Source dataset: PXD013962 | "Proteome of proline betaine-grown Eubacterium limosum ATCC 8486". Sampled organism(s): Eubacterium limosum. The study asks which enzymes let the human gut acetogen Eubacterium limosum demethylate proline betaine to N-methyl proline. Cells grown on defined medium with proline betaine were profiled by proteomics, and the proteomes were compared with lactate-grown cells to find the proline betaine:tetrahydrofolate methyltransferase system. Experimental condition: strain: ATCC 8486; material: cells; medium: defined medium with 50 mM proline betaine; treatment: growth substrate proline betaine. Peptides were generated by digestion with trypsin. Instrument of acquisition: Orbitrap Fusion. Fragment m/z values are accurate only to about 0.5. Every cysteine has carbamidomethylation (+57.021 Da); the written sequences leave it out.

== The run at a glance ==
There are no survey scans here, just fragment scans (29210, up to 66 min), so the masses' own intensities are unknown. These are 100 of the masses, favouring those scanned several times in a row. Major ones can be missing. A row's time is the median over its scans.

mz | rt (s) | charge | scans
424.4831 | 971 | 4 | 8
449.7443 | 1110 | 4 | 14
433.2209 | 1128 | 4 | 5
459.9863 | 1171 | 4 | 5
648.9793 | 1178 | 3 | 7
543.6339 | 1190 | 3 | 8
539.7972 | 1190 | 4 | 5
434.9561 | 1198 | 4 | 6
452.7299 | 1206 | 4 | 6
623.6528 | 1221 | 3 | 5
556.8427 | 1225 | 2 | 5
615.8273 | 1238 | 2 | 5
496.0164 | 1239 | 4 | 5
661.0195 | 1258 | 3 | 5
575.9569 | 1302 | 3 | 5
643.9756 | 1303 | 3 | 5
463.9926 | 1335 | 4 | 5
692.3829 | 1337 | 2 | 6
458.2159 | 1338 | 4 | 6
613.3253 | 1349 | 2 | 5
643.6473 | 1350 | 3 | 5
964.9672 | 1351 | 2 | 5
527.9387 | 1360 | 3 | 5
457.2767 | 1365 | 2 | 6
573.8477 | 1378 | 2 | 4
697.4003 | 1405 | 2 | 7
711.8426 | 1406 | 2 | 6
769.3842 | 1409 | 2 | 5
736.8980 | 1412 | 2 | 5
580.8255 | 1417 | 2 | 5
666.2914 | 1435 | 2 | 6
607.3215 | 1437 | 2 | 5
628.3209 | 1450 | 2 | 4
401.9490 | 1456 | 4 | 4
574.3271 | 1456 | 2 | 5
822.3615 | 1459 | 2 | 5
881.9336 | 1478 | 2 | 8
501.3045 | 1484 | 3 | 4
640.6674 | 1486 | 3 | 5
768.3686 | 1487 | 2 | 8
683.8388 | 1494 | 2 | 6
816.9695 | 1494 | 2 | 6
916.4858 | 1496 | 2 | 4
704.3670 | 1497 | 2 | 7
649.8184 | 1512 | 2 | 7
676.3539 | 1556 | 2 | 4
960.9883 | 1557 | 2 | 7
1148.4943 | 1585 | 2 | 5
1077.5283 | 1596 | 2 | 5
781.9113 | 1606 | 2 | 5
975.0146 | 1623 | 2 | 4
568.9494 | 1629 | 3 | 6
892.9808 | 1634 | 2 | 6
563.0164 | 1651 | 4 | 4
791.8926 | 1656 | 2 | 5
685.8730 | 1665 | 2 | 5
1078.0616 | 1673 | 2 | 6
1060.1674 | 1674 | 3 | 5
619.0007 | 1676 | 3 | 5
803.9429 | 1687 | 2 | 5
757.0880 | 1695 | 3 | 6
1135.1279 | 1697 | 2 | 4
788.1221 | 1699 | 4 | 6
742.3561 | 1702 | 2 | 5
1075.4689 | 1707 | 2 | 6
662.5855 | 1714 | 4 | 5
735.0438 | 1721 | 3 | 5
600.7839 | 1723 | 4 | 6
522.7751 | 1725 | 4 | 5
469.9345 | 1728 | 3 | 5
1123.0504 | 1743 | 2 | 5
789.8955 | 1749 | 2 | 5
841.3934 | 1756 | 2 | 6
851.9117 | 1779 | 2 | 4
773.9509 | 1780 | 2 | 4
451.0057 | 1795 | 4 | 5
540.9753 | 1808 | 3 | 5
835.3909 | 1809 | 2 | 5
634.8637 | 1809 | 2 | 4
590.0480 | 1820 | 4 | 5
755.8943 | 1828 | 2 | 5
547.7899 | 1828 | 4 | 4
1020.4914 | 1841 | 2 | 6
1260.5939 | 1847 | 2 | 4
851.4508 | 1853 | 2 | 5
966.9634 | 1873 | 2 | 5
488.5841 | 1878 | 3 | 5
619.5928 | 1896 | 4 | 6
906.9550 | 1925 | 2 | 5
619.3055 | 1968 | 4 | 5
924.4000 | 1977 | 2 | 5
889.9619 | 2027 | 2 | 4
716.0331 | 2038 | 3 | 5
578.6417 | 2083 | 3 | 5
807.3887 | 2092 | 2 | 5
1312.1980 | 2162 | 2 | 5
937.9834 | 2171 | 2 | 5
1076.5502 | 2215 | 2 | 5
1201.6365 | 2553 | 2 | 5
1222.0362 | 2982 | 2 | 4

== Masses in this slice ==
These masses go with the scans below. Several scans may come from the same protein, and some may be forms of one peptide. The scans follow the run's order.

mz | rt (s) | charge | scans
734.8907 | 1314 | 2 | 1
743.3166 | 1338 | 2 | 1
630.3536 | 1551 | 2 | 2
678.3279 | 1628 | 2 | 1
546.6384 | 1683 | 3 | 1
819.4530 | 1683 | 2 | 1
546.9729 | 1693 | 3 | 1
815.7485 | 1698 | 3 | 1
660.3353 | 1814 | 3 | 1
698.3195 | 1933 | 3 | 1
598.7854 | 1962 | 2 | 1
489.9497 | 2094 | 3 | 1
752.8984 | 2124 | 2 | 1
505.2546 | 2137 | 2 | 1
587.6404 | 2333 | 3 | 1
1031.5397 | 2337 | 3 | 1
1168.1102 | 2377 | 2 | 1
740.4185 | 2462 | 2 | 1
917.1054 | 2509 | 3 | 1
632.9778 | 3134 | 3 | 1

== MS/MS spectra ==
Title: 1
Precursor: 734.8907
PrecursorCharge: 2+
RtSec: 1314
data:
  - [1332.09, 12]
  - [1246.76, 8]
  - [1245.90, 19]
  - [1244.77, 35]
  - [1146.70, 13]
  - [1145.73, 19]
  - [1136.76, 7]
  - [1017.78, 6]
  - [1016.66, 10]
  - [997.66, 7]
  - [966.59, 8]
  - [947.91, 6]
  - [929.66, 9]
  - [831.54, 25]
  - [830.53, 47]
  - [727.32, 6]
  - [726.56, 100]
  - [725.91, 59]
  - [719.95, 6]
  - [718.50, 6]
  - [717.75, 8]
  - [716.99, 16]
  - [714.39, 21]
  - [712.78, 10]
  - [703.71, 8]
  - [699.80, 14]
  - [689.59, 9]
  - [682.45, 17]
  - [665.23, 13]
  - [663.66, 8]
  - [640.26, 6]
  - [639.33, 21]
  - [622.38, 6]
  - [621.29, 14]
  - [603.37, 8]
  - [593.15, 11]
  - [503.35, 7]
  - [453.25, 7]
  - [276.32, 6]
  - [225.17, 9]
Labelled peaks: 225.17 b2, 453.25 b4, 503.35 y5, 621.29 b6-H2O, 639.33 b6, 640.26 b6 iso1, 725.91 parent-H2O²⁺, 830.53 y9, 831.54 y9 iso1, 929.66 y10, 966.59 b10, 1016.66 y11, 1017.78 y11 iso1, 1136.76 b12, 1145.73 y12, 1146.70 y12 iso1, 1244.77 y13, 1245.90 y13 iso1
Rank 1: HSVESVGGNVGLSVK [0.99]
Protein: DUF2284 domain-containing protein (PTZ04_12075, A0ABT5UU14)

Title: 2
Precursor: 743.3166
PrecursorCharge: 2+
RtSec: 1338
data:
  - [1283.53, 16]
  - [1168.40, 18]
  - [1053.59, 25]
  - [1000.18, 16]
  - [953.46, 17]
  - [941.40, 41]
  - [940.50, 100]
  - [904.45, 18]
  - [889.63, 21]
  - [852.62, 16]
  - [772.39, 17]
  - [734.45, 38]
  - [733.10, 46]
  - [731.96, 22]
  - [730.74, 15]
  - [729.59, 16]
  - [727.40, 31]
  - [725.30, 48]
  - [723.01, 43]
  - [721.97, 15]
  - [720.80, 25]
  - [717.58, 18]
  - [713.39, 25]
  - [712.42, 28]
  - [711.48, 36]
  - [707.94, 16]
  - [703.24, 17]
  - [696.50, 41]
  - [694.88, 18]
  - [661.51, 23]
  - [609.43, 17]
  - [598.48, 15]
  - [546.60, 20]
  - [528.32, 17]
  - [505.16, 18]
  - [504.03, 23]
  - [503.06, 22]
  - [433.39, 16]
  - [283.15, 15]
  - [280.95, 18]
Labelled peaks: 433.39 b4, 528.32 b5-H2O, 546.60 b5, 609.43 y5, 661.51 b6, 696.50 y6, 734.45 parent-H2O²⁺, 772.39 b7-H2O, 940.50 y8, 941.40 y8 iso1, 1053.59 y9, 1168.40 y10, 1283.53 y11
Rank 1: TTDDIDESDLM[+15.9949]SK [0.99]
Protein: AraC family transcriptional regulator (B2M23_05595, A0AAC9QSW0)

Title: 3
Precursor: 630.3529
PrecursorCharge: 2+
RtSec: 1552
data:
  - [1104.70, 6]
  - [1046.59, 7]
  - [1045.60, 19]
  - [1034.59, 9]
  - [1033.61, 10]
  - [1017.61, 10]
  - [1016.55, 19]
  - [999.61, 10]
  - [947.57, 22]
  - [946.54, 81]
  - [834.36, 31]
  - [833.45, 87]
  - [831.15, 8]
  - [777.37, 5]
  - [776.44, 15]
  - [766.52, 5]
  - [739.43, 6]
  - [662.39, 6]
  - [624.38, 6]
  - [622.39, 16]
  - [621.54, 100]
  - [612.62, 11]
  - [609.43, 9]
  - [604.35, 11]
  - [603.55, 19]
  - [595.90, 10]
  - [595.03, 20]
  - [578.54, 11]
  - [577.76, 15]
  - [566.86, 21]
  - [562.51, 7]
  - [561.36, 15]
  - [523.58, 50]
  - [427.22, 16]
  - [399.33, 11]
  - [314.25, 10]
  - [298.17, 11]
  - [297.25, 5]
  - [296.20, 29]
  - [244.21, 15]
Labelled peaks: 244.21 y2, 296.20 b3-H2O, 314.25 b3, 399.33 a4, 427.22 b4, 523.58 y10²⁺, 561.36 y5, 562.51 y5 iso1, 621.54 parent-H2O²⁺, 662.39 y6, 739.43 b8-NH3, 776.44 y7, 777.37 y7 iso1, 833.45 y8, 834.36 y8 iso1, 946.54 y9, 947.57 y9 iso1, 999.61 b10-NH3, 1016.55 b10, 1017.61 b10 iso1, 1045.60 y10, 1046.59 y10 iso1
Rank 1: LTVLGNTGPYPK [0.99]
Protein: MBL fold metallo-hydrolase (B2M23_08910, A0AAC9W344)

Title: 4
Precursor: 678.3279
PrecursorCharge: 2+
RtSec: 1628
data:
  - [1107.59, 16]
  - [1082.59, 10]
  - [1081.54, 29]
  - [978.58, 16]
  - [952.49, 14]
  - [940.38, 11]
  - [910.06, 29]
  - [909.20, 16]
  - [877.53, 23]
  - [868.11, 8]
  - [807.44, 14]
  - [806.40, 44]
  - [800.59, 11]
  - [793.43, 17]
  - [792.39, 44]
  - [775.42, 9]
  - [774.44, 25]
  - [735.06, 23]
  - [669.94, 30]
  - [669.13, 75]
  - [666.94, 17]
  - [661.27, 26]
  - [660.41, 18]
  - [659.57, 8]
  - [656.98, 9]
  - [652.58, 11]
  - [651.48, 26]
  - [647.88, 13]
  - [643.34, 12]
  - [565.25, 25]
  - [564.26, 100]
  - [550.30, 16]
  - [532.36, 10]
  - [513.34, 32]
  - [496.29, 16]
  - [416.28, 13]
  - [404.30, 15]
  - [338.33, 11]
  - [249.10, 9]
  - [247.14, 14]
Labelled peaks: 249.10 b2, 338.33 y2, 532.36 b5-H2O, 550.30 b5, 564.26 y4, 565.25 y4 iso1, 659.57 y5-H2O, 660.41 y5-NH3, 661.27 b6-H2O, 669.13 parent-H2O²⁺, 774.44 b7-H2O, 775.42 b7-H2O iso1, 792.39 b7, 793.43 b7 iso1, 806.40 y6, 807.44 y6 iso1, 877.53 y7, 978.58 y8, 1107.59 y9
Rank 1: TFETAELPEYR [0.99]
Protein: DUF2284 domain-containing protein (PTZ04_12075, A0ABT5UU14)

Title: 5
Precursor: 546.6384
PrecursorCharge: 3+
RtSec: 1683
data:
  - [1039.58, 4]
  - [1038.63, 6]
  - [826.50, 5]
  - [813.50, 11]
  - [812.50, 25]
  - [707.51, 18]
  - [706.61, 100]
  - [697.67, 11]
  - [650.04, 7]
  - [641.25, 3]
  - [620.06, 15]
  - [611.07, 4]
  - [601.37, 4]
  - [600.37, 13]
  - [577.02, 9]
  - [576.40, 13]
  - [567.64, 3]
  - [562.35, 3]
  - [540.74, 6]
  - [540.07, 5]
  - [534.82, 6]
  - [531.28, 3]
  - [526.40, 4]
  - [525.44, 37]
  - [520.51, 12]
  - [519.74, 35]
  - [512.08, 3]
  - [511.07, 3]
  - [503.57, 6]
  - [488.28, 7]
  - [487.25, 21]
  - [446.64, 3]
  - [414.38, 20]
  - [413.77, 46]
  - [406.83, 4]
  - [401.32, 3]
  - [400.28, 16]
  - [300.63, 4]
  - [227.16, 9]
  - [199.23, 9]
Labelled peaks: 199.23 a2, 227.16 b2, 300.63 y5²⁺, 400.28 y3, 401.32 y3 iso1, 406.83 b7²⁺, 413.77 y7²⁺, 487.25 y4, 488.28 y4 iso1, 519.74 b9²⁺, 540.74 parent-H2O³⁺, 576.40 b10²⁺, 600.37 y5, 601.37 y5 iso1, 620.06 b11²⁺, 650.04 y11²⁺, 706.61 y12²⁺, 812.50 b7, 813.50 b7 iso1, 826.50 y7, 1038.63 b9, 1039.58 b9 iso1
Rank 1: LILTHFSPEISPQR [0.90]
Protein: MBL fold metallo-hydrolase (B2M23_08910, A0AAC9W344)

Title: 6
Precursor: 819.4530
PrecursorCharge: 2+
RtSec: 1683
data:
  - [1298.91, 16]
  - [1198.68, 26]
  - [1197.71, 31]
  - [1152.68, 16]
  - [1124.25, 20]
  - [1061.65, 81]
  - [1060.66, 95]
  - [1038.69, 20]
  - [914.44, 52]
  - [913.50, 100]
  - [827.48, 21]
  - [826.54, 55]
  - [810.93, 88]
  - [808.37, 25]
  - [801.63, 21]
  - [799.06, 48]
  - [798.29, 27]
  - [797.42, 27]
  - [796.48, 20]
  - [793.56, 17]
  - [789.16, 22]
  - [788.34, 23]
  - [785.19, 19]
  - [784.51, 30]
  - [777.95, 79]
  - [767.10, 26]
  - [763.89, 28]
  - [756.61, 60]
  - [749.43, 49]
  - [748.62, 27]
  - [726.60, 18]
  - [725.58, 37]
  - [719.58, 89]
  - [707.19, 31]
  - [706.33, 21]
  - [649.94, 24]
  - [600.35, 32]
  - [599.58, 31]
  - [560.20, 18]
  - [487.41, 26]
Same neutral mass as scan 5, at another charge and at about the same time. Recurring here: scan 5's b9, y4, y5, y7, y11²⁺ and y12²⁺.
Labelled peaks: 487.41 y4, 599.58 y10²⁺, 600.35 y5, 649.94 y11²⁺, 706.33 y12²⁺, 725.58 b6, 726.60 b6 iso1, 810.93 parent-H2O²⁺, 826.54 y7, 827.48 y7 iso1, 913.50 y8, 914.44 y8 iso1, 1038.69 b9, 1060.66 y9, 1197.71 y10, 1198.68 y10 iso1, 1298.91 y11
Rank 1: LILTHFSPEISPQR [0.99]
Protein: MBL fold metallo-hydrolase (B2M23_08910, A0AAC9W344)

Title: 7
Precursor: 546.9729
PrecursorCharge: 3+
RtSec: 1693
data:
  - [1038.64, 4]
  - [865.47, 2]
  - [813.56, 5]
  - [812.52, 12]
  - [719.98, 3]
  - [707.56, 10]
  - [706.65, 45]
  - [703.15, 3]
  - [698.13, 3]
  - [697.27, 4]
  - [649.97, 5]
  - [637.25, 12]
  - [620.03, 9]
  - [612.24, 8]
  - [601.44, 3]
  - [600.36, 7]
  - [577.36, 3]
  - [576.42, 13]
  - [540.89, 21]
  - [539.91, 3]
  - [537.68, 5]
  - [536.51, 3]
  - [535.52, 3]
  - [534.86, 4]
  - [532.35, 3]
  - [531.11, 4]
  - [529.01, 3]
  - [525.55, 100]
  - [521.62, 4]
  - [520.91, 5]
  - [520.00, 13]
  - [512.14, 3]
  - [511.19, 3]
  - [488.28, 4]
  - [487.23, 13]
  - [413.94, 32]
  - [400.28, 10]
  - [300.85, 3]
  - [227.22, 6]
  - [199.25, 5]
Labelled peaks: 199.25 a2, 227.22 b2, 300.85 y5²⁺, 400.28 y3, 413.94 y7²⁺, 487.23 y4, 488.28 y4 iso1, 520.00 b9²⁺, 531.11 y9²⁺, 540.89 parent-H2O³⁺, 576.42 b10²⁺, 600.36 y5, 601.44 y5 iso1, 620.03 b11²⁺, 649.97 y11²⁺, 706.65 y12²⁺, 812.52 b7, 813.56 b7 iso1, 1038.64 b9
Rank 1: LILTHFSPEISPQR with an M+1 precursor [0.99]
Protein: MBL fold metallo-hydrolase (B2M23_08910, A0AAC9W344)

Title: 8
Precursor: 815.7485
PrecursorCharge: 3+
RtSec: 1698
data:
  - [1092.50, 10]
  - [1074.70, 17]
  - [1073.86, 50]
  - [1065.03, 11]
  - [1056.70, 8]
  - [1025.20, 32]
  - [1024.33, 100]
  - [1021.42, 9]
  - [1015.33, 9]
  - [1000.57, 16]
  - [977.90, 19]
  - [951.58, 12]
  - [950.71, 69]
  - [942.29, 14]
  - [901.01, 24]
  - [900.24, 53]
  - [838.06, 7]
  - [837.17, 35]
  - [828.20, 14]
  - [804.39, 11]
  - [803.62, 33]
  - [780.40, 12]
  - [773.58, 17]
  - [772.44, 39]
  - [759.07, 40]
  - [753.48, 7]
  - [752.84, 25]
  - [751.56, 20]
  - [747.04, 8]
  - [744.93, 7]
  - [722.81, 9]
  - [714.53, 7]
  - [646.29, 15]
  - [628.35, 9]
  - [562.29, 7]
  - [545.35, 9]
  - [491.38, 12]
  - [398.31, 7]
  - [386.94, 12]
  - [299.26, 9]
Labelled peaks: 299.26 b3, 386.94 y8²⁺, 398.31 b4, 491.38 y5, 545.35 b5, 562.29 y6, 646.29 b6, 722.81 b14²⁺, 751.56 b15²⁺, 759.07 y23³⁺, 772.44 y8, 773.58 y8 iso1, 837.17 b17²⁺, 900.24 y19²⁺, 942.29 b19²⁺, 950.71 y20²⁺, 977.90 b20²⁺, 1000.57 y11, 1021.42 b10-NH3 or b21²⁺, 1024.33 y21²⁺, 1056.70 b22²⁺, 1073.86 y22²⁺, 1092.50 b11-NH3 or b23²⁺
Rank 1: VAQVFTPGTHASTFGGNPLASAASR with an M+1 precursor [0.90]
Protein: Acetylornithine aminotransferase (argD, A0AAC9QX44)

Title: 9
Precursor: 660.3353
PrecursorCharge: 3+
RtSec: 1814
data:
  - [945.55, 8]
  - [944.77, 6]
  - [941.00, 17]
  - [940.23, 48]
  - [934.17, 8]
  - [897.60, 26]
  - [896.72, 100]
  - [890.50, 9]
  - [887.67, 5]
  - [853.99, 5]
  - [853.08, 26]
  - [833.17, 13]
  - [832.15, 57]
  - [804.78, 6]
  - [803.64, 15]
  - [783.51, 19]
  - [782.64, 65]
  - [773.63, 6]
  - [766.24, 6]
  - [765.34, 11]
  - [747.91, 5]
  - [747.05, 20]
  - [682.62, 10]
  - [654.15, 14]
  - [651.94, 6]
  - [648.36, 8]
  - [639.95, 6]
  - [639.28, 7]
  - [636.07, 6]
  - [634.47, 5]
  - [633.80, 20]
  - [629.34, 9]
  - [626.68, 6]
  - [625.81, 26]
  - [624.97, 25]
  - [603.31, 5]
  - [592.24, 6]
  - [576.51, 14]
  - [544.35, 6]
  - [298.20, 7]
Labelled peaks: 298.20 b3-H2O, 576.51 y10²⁺, 625.81 y11²⁺, 654.15 parent-H2O³⁺, 682.62 y12²⁺, 747.05 y13²⁺, 782.64 y14²⁺, 803.64 y7, 804.78 y7 iso1, 832.15 y15²⁺, 896.72 y16²⁺, 940.23 y17²⁺
Rank 1: VSEVAELVGYQDVAHFSK with an M+1 precursor [0.99]
Protein: AraC family transcriptional regulator (B2M23_05595, A0AAC9QSW0)

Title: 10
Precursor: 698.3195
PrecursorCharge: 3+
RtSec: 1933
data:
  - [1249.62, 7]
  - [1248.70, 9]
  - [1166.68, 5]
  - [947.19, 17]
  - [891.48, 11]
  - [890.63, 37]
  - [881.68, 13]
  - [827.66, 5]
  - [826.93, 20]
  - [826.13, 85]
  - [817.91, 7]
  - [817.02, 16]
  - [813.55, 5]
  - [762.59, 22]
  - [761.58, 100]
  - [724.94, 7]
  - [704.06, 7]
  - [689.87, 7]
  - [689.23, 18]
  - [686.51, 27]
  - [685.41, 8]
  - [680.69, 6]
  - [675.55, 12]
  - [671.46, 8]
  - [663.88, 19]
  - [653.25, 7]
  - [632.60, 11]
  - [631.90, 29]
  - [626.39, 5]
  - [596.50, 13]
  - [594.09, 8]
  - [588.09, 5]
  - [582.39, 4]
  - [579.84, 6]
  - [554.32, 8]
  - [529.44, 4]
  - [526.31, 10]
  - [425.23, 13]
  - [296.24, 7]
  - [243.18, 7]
Labelled peaks: 296.24 b3-H2O, 425.23 b4-H2O, 554.32 b5-H2O, 594.09 y15³⁺, 596.50 y9²⁺, 631.90 y10²⁺ or y16³⁺, 675.55 y11²⁺, 704.06 y12²⁺, 761.58 y13²⁺, 817.02 y14-H2O²⁺, 826.13 y14²⁺, 881.68 y15-H2O²⁺, 890.63 y15²⁺, 947.19 y16²⁺
Rank 1: EALEEN[+0.9840]GSAFEHEVEVFR [0.80]
Protein: AraC family transcriptional regulator (B2M23_05595, A0AAC9QSW0), if the peptide is right

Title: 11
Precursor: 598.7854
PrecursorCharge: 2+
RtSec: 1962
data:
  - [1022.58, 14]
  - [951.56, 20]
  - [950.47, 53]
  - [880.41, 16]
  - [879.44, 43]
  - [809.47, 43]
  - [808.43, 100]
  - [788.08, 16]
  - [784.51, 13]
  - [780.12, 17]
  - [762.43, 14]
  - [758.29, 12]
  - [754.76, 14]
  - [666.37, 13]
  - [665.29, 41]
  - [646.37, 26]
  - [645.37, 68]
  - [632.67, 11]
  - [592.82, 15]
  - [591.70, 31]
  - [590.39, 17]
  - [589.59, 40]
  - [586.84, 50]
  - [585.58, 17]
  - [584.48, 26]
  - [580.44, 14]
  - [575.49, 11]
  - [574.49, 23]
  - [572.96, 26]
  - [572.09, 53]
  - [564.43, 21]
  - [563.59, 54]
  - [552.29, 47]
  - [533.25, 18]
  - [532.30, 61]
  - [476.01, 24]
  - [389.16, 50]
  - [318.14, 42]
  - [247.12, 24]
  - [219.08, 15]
Labelled peaks: 219.08 a2, 247.12 b2, 318.14 b3, 389.16 b4, 476.01 y8²⁺, 532.30 y4, 533.25 y4 iso1, 552.29 b5, 589.59 parent-H2O²⁺, 645.37 y5, 646.37 y5 iso1, 665.29 b6, 666.37 b6 iso1, 808.43 y6, 809.47 y6 iso1, 879.44 y7, 880.41 y7 iso1, 950.47 y8, 951.56 y8 iso1, 1022.58 b9
Rank 1: DMAAYLDEIR [0.99]
Protein: AraC family transcriptional regulator (B2M23_05595, A0AAC9QSW0)

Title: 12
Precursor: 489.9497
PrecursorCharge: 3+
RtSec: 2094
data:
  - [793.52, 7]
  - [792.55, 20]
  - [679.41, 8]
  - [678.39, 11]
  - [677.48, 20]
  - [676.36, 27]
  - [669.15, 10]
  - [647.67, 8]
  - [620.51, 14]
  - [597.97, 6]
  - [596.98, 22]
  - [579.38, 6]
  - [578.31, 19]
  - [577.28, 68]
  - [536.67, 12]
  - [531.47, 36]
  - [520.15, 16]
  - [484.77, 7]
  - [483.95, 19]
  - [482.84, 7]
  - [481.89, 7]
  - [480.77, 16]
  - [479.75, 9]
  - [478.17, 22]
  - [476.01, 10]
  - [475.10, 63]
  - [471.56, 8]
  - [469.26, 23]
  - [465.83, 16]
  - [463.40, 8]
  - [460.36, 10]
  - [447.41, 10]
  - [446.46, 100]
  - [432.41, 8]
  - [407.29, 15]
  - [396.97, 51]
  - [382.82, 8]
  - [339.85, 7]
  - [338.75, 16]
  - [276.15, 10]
Labelled peaks: 276.15 y2, 338.75 y6²⁺, 396.97 b8²⁺, 407.29 y3, 446.46 b9²⁺, 465.83 b10-H2O²⁺, 475.10 b10²⁺, 483.95 parent-H2O³⁺, 520.15 y4, 531.47 b11²⁺, 536.67 y10²⁺, 577.28 y5, 578.31 y5 iso1, 596.98 b12²⁺, 647.67 b13²⁺, 676.36 y6, 792.55 b8, 793.52 b8 iso1
Rank 1: PLSVPQGIVGLMTR [0.99]
Protein: Knotted carbamoyltransferase YgeW (ygeW, A0AAC9W4S8)

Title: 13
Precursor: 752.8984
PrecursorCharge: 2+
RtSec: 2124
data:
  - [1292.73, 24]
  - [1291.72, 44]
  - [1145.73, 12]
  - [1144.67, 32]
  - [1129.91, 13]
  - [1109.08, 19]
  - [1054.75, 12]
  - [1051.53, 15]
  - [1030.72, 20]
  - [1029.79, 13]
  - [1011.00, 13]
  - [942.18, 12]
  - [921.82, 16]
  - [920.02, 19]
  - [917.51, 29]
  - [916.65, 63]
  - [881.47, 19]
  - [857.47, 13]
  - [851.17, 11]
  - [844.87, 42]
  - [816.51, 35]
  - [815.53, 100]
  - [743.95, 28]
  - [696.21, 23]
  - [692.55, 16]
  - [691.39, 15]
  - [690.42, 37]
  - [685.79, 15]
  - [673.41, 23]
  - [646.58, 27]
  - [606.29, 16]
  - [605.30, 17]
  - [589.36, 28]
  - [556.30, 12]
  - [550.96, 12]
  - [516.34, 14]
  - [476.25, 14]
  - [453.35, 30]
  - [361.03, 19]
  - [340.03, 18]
Labelled peaks: 476.25 b4, 589.36 b5, 605.30 y5, 646.58 y11²⁺, 673.41 b6-NH3, 690.42 b6, 691.39 b6 iso1, 696.21 y12²⁺, 743.95 parent-H2O²⁺, 815.53 y7, 816.51 y7 iso1, 916.65 y8, 917.51 y8 iso1, 1029.79 y9, 1144.67 y10, 1145.73 y10 iso1, 1291.72 y11, 1292.73 y11 iso1
Rank 1: NVFDLTPITEDLK [0.99]
Protein: MBL fold metallo-hydrolase (B2M23_08910, A0AAC9W344)

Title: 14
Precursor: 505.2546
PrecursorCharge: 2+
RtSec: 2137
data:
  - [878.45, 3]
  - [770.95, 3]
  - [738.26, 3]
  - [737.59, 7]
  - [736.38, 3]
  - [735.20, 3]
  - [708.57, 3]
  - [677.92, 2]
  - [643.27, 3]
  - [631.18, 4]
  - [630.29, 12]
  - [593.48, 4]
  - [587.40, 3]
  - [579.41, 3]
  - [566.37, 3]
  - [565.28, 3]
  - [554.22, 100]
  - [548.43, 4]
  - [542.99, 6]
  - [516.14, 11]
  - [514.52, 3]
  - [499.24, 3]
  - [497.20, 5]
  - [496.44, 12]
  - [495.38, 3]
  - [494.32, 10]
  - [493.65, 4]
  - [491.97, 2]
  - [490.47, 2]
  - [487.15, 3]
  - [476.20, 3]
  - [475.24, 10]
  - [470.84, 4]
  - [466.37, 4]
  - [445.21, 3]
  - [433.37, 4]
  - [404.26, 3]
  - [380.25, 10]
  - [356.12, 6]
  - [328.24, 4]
Labelled peaks: 380.25 y3, 445.21 b4, 494.32 y4, 495.38 y4 iso1, 496.44 parent-H2O²⁺, 516.14 b5, 565.28 y5, 630.29 b6, 631.18 b6 iso1, 878.45 b8
Rank 1: AEIMANFTI [0.99]
Protein: MBL fold metallo-hydrolase (B2M23_08910, A0AAC9W344)

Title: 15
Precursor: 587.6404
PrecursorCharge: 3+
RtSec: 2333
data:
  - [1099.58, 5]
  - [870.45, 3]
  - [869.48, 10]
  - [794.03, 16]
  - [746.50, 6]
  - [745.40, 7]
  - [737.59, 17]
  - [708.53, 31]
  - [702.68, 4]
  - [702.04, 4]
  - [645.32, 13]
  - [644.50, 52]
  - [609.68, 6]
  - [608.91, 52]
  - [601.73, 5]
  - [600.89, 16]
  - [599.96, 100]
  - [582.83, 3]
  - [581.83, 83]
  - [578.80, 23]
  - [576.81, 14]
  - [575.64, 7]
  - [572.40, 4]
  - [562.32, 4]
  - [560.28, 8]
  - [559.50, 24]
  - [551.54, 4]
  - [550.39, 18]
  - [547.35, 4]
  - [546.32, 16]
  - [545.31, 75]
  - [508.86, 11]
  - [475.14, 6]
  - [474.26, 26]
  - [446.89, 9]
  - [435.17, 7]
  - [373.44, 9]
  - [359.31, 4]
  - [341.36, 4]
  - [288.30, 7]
Labelled peaks: 288.30 y2, 359.31 y3, 373.44 y7²⁺, 435.17 b8²⁺, 446.89 y8²⁺, 474.26 y4, 475.14 y4 iso1, 508.86 b9²⁺, 545.31 y5, 546.32 y5 iso1, 550.39 b10-H2O²⁺, 559.50 b10²⁺, 581.83 parent-H2O³⁺, 599.96 b11-H2O²⁺, 608.91 b11²⁺, 644.50 y6 or b12²⁺, 702.04 b13²⁺, 708.53 y13-H2O²⁺, 737.59 b14²⁺, 745.40 y7, 794.03 b15²⁺, 869.48 b8, 870.45 b8 iso1, 1099.58 b10-H2O
Rank 1: TPEELEAVFTVADALR [0.90]
Protein: Knotted carbamoyltransferase YgeW (ygeW, A0AAC9W4S8)

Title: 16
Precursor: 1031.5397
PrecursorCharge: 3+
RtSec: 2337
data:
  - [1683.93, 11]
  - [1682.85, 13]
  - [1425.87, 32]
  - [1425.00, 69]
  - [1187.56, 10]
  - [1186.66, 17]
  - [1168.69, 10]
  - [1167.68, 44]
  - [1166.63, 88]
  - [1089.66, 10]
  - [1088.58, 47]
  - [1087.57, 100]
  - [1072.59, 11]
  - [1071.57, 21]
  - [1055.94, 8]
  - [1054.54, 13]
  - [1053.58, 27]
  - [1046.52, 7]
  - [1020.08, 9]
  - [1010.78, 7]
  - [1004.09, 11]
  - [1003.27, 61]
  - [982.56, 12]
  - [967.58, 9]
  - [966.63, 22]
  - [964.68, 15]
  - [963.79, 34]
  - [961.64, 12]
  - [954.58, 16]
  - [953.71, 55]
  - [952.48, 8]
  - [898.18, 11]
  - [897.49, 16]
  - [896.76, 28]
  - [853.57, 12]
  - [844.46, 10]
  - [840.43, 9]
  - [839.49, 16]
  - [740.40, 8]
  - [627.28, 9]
Labelled peaks: no assignments
Rank 1: no peptide assigned

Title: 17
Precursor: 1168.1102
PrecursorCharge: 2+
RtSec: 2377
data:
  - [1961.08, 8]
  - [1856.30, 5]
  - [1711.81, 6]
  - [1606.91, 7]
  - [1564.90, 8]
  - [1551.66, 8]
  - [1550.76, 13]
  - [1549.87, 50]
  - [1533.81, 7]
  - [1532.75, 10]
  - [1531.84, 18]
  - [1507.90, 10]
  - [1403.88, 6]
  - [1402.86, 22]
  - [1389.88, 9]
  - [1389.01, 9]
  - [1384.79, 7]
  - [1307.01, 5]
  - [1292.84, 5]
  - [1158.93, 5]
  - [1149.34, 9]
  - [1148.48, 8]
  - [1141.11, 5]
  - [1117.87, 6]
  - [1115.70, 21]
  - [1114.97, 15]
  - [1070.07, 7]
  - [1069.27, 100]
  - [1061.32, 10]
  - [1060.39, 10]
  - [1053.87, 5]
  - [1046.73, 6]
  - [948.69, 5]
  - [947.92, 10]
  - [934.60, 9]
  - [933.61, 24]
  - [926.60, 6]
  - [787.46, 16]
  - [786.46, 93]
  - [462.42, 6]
Labelled peaks: 786.46 y7, 787.46 y7 iso1, 933.61 y8, 934.60 y8 iso1, 1046.73 y9, 1060.39 y20-H2O²⁺, 1069.27 y20²⁺, 1292.84 y11, 1384.79 b14-H2O, 1402.86 b14, 1403.88 b14 iso1, 1507.90 y13, 1531.84 b15-H2O, 1532.75 b15-H2O iso1, 1549.87 b15, 1550.76 b15 iso1, 1564.90 y14, 1711.81 y15, 1961.08 b19
Rank 1: VVPLAGSFGNTMDLFPNLSSIR [0.99]
Protein: Sugar-binding domain-containing protein (B2M23_02815, A0AAC9QRF8)

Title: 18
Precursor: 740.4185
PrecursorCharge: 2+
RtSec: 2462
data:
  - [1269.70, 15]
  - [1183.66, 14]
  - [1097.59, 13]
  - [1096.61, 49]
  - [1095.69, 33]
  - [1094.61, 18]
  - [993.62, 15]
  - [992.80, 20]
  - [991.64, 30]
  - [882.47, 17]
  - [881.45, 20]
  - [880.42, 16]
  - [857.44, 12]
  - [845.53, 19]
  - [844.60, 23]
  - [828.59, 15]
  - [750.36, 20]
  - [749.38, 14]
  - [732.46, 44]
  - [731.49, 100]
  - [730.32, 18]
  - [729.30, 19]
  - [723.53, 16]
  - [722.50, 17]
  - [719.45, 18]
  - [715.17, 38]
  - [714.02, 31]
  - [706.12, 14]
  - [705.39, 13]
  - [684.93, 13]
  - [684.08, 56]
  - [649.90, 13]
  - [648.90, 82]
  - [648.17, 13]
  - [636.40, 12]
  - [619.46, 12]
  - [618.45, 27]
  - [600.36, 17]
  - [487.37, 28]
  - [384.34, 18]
Labelled peaks: 487.37 y5, 600.36 y6-H2O, 618.45 y6, 619.46 y6 iso1, 636.40 b5, 684.08 y12²⁺, 749.38 b6, 844.60 y8, 991.64 y9, 992.80 y9 iso1, 1269.70 y11
Rank 1: LPDYFILMGGLLK [0.99]
Protein: DUF2284 domain-containing protein (PTZ04_12075, A0ABT5UU14)

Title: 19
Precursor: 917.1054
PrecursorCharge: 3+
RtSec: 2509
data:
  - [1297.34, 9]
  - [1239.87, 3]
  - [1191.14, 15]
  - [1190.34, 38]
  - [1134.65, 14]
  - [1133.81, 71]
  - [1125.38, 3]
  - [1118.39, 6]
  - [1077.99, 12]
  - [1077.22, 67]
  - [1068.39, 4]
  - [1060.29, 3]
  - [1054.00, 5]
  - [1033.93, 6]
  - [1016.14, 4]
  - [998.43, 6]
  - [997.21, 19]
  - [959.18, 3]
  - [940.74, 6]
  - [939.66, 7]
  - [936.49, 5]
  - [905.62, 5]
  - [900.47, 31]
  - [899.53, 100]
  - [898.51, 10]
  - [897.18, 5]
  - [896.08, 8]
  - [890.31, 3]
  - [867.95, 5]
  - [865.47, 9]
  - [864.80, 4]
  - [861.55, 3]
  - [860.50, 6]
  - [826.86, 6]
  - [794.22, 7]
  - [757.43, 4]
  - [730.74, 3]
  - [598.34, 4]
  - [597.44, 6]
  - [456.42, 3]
Labelled peaks: 597.44 b6, 757.43 b7, 860.50 y15²⁺, 865.47 y23³⁺, 867.95 b16²⁺, 896.08 y16²⁺, 898.51 y24³⁺, 939.66 y17²⁺, 997.21 y18²⁺, 1077.22 y19²⁺, 1133.81 y20²⁺, 1190.34 y21²⁺, 1239.87 y22²⁺, 1297.34 y23²⁺
Rank 1: GVDVLLCDSAFLDDVDSAIHLSMEK [0.90]
Protein: MBL fold metallo-hydrolase (B2M23_08910, A0AAC9W344)

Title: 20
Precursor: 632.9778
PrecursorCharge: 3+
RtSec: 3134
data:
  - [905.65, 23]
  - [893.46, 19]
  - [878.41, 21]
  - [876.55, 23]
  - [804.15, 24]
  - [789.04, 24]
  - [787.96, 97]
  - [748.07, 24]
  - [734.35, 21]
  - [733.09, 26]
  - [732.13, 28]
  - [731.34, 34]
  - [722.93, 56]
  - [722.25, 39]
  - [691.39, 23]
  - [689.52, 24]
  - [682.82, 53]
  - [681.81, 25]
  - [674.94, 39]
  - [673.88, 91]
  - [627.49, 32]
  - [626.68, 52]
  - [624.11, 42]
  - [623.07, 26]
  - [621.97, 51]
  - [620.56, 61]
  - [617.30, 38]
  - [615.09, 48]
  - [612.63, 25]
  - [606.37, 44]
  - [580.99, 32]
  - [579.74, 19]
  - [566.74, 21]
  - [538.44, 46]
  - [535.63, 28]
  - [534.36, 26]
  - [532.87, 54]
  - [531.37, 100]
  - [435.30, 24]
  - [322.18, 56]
Labelled peaks: no assignments
Rank 1: no confident match

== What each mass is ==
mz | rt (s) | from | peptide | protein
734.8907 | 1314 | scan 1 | HSVESVGGNVGLSVK | DUF2284 domain-containing protein (A0ABT5UU14)
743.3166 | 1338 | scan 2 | TTDDIDESDLM[+15.9949]SK | AraC family transcriptional regulator (A0AAC9QSW0)
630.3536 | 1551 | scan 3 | LTVLGNTGPYPK | MBL fold metallo-hydrolase (A0AAC9W344)
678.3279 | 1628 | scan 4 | TFETAELPEYR | DUF2284 domain-containing protein (A0ABT5UU14)
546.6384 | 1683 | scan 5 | LILTHFSPEISPQR | MBL fold metallo-hydrolase (A0AAC9W344)
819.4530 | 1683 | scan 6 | LILTHFSPEISPQR | MBL fold metallo-hydrolase (A0AAC9W344)
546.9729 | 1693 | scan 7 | LILTHFSPEISPQR with an M+1 precursor | MBL fold metallo-hydrolase (A0AAC9W344)
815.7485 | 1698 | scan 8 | VAQVFTPGTHASTFGGNPLASAASR with an M+1 precursor | argD
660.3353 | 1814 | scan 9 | VSEVAELVGYQDVAHFSK with an M+1 precursor | AraC family transcriptional regulator (A0AAC9QSW0)
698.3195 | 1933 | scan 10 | EALEEN[+0.9840]GSAFEHEVEVFR (uncertain) | AraC family transcriptional regulator (A0AAC9QSW0), if the peptide is right
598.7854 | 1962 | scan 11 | DMAAYLDEIR | AraC family transcriptional regulator (A0AAC9QSW0)
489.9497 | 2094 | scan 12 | PLSVPQGIVGLMTR | ygeW
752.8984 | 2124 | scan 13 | NVFDLTPITEDLK | MBL fold metallo-hydrolase (A0AAC9W344)
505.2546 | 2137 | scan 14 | AEIMANFTI | MBL fold metallo-hydrolase (A0AAC9W344)
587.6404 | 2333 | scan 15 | TPEELEAVFTVADALR | ygeW
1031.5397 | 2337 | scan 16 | unassigned | -
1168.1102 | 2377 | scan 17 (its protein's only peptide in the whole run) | VVPLAGSFGNTMDLFPNLSSIR | Sugar-binding domain-containing protein (A0AAC9QRF8) (rests on one peptide)
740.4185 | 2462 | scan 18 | LPDYFILMGGLLK | DUF2284 domain-containing protein (A0ABT5UU14)
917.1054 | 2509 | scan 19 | GVDVLLCDSAFLDDVDSAIHLSMEK | MBL fold metallo-hydrolase (A0AAC9W344)
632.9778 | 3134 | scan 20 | unassigned | -

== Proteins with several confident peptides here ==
- Scans 1, 4 and 18: 3 peptides of DUF2284 domain-containing protein (PTZ04_12075, A0ABT5UU14). These scans cover residues 9-19, 159-173 and 188-200 of its 201 residues.
- Scans 2, 9 and 11: 3 peptides of AraC family transcriptional regulator (B2M23_05595, A0AAC9QSW0). These scans cover residues 101-110, 271-283 and 361-378 of its 395 residues. Scan 10 may belong here too.
- Scans 3, 5, 6, 7, 13, 14 and 19: 5 peptides of MBL fold metallo-hydrolase (B2M23_08910, A0AAC9W344). These scans cover residues 3-14, 101-113, 162-186, 199-212 and 228-236 of its 236 residues.
- Scans 12 and 15: 2 peptides of Knotted carbamoyltransferase YgeW (ygeW, A0AAC9W4S8). These scans cover residues 32-47 and 205-218 of its 399 residues.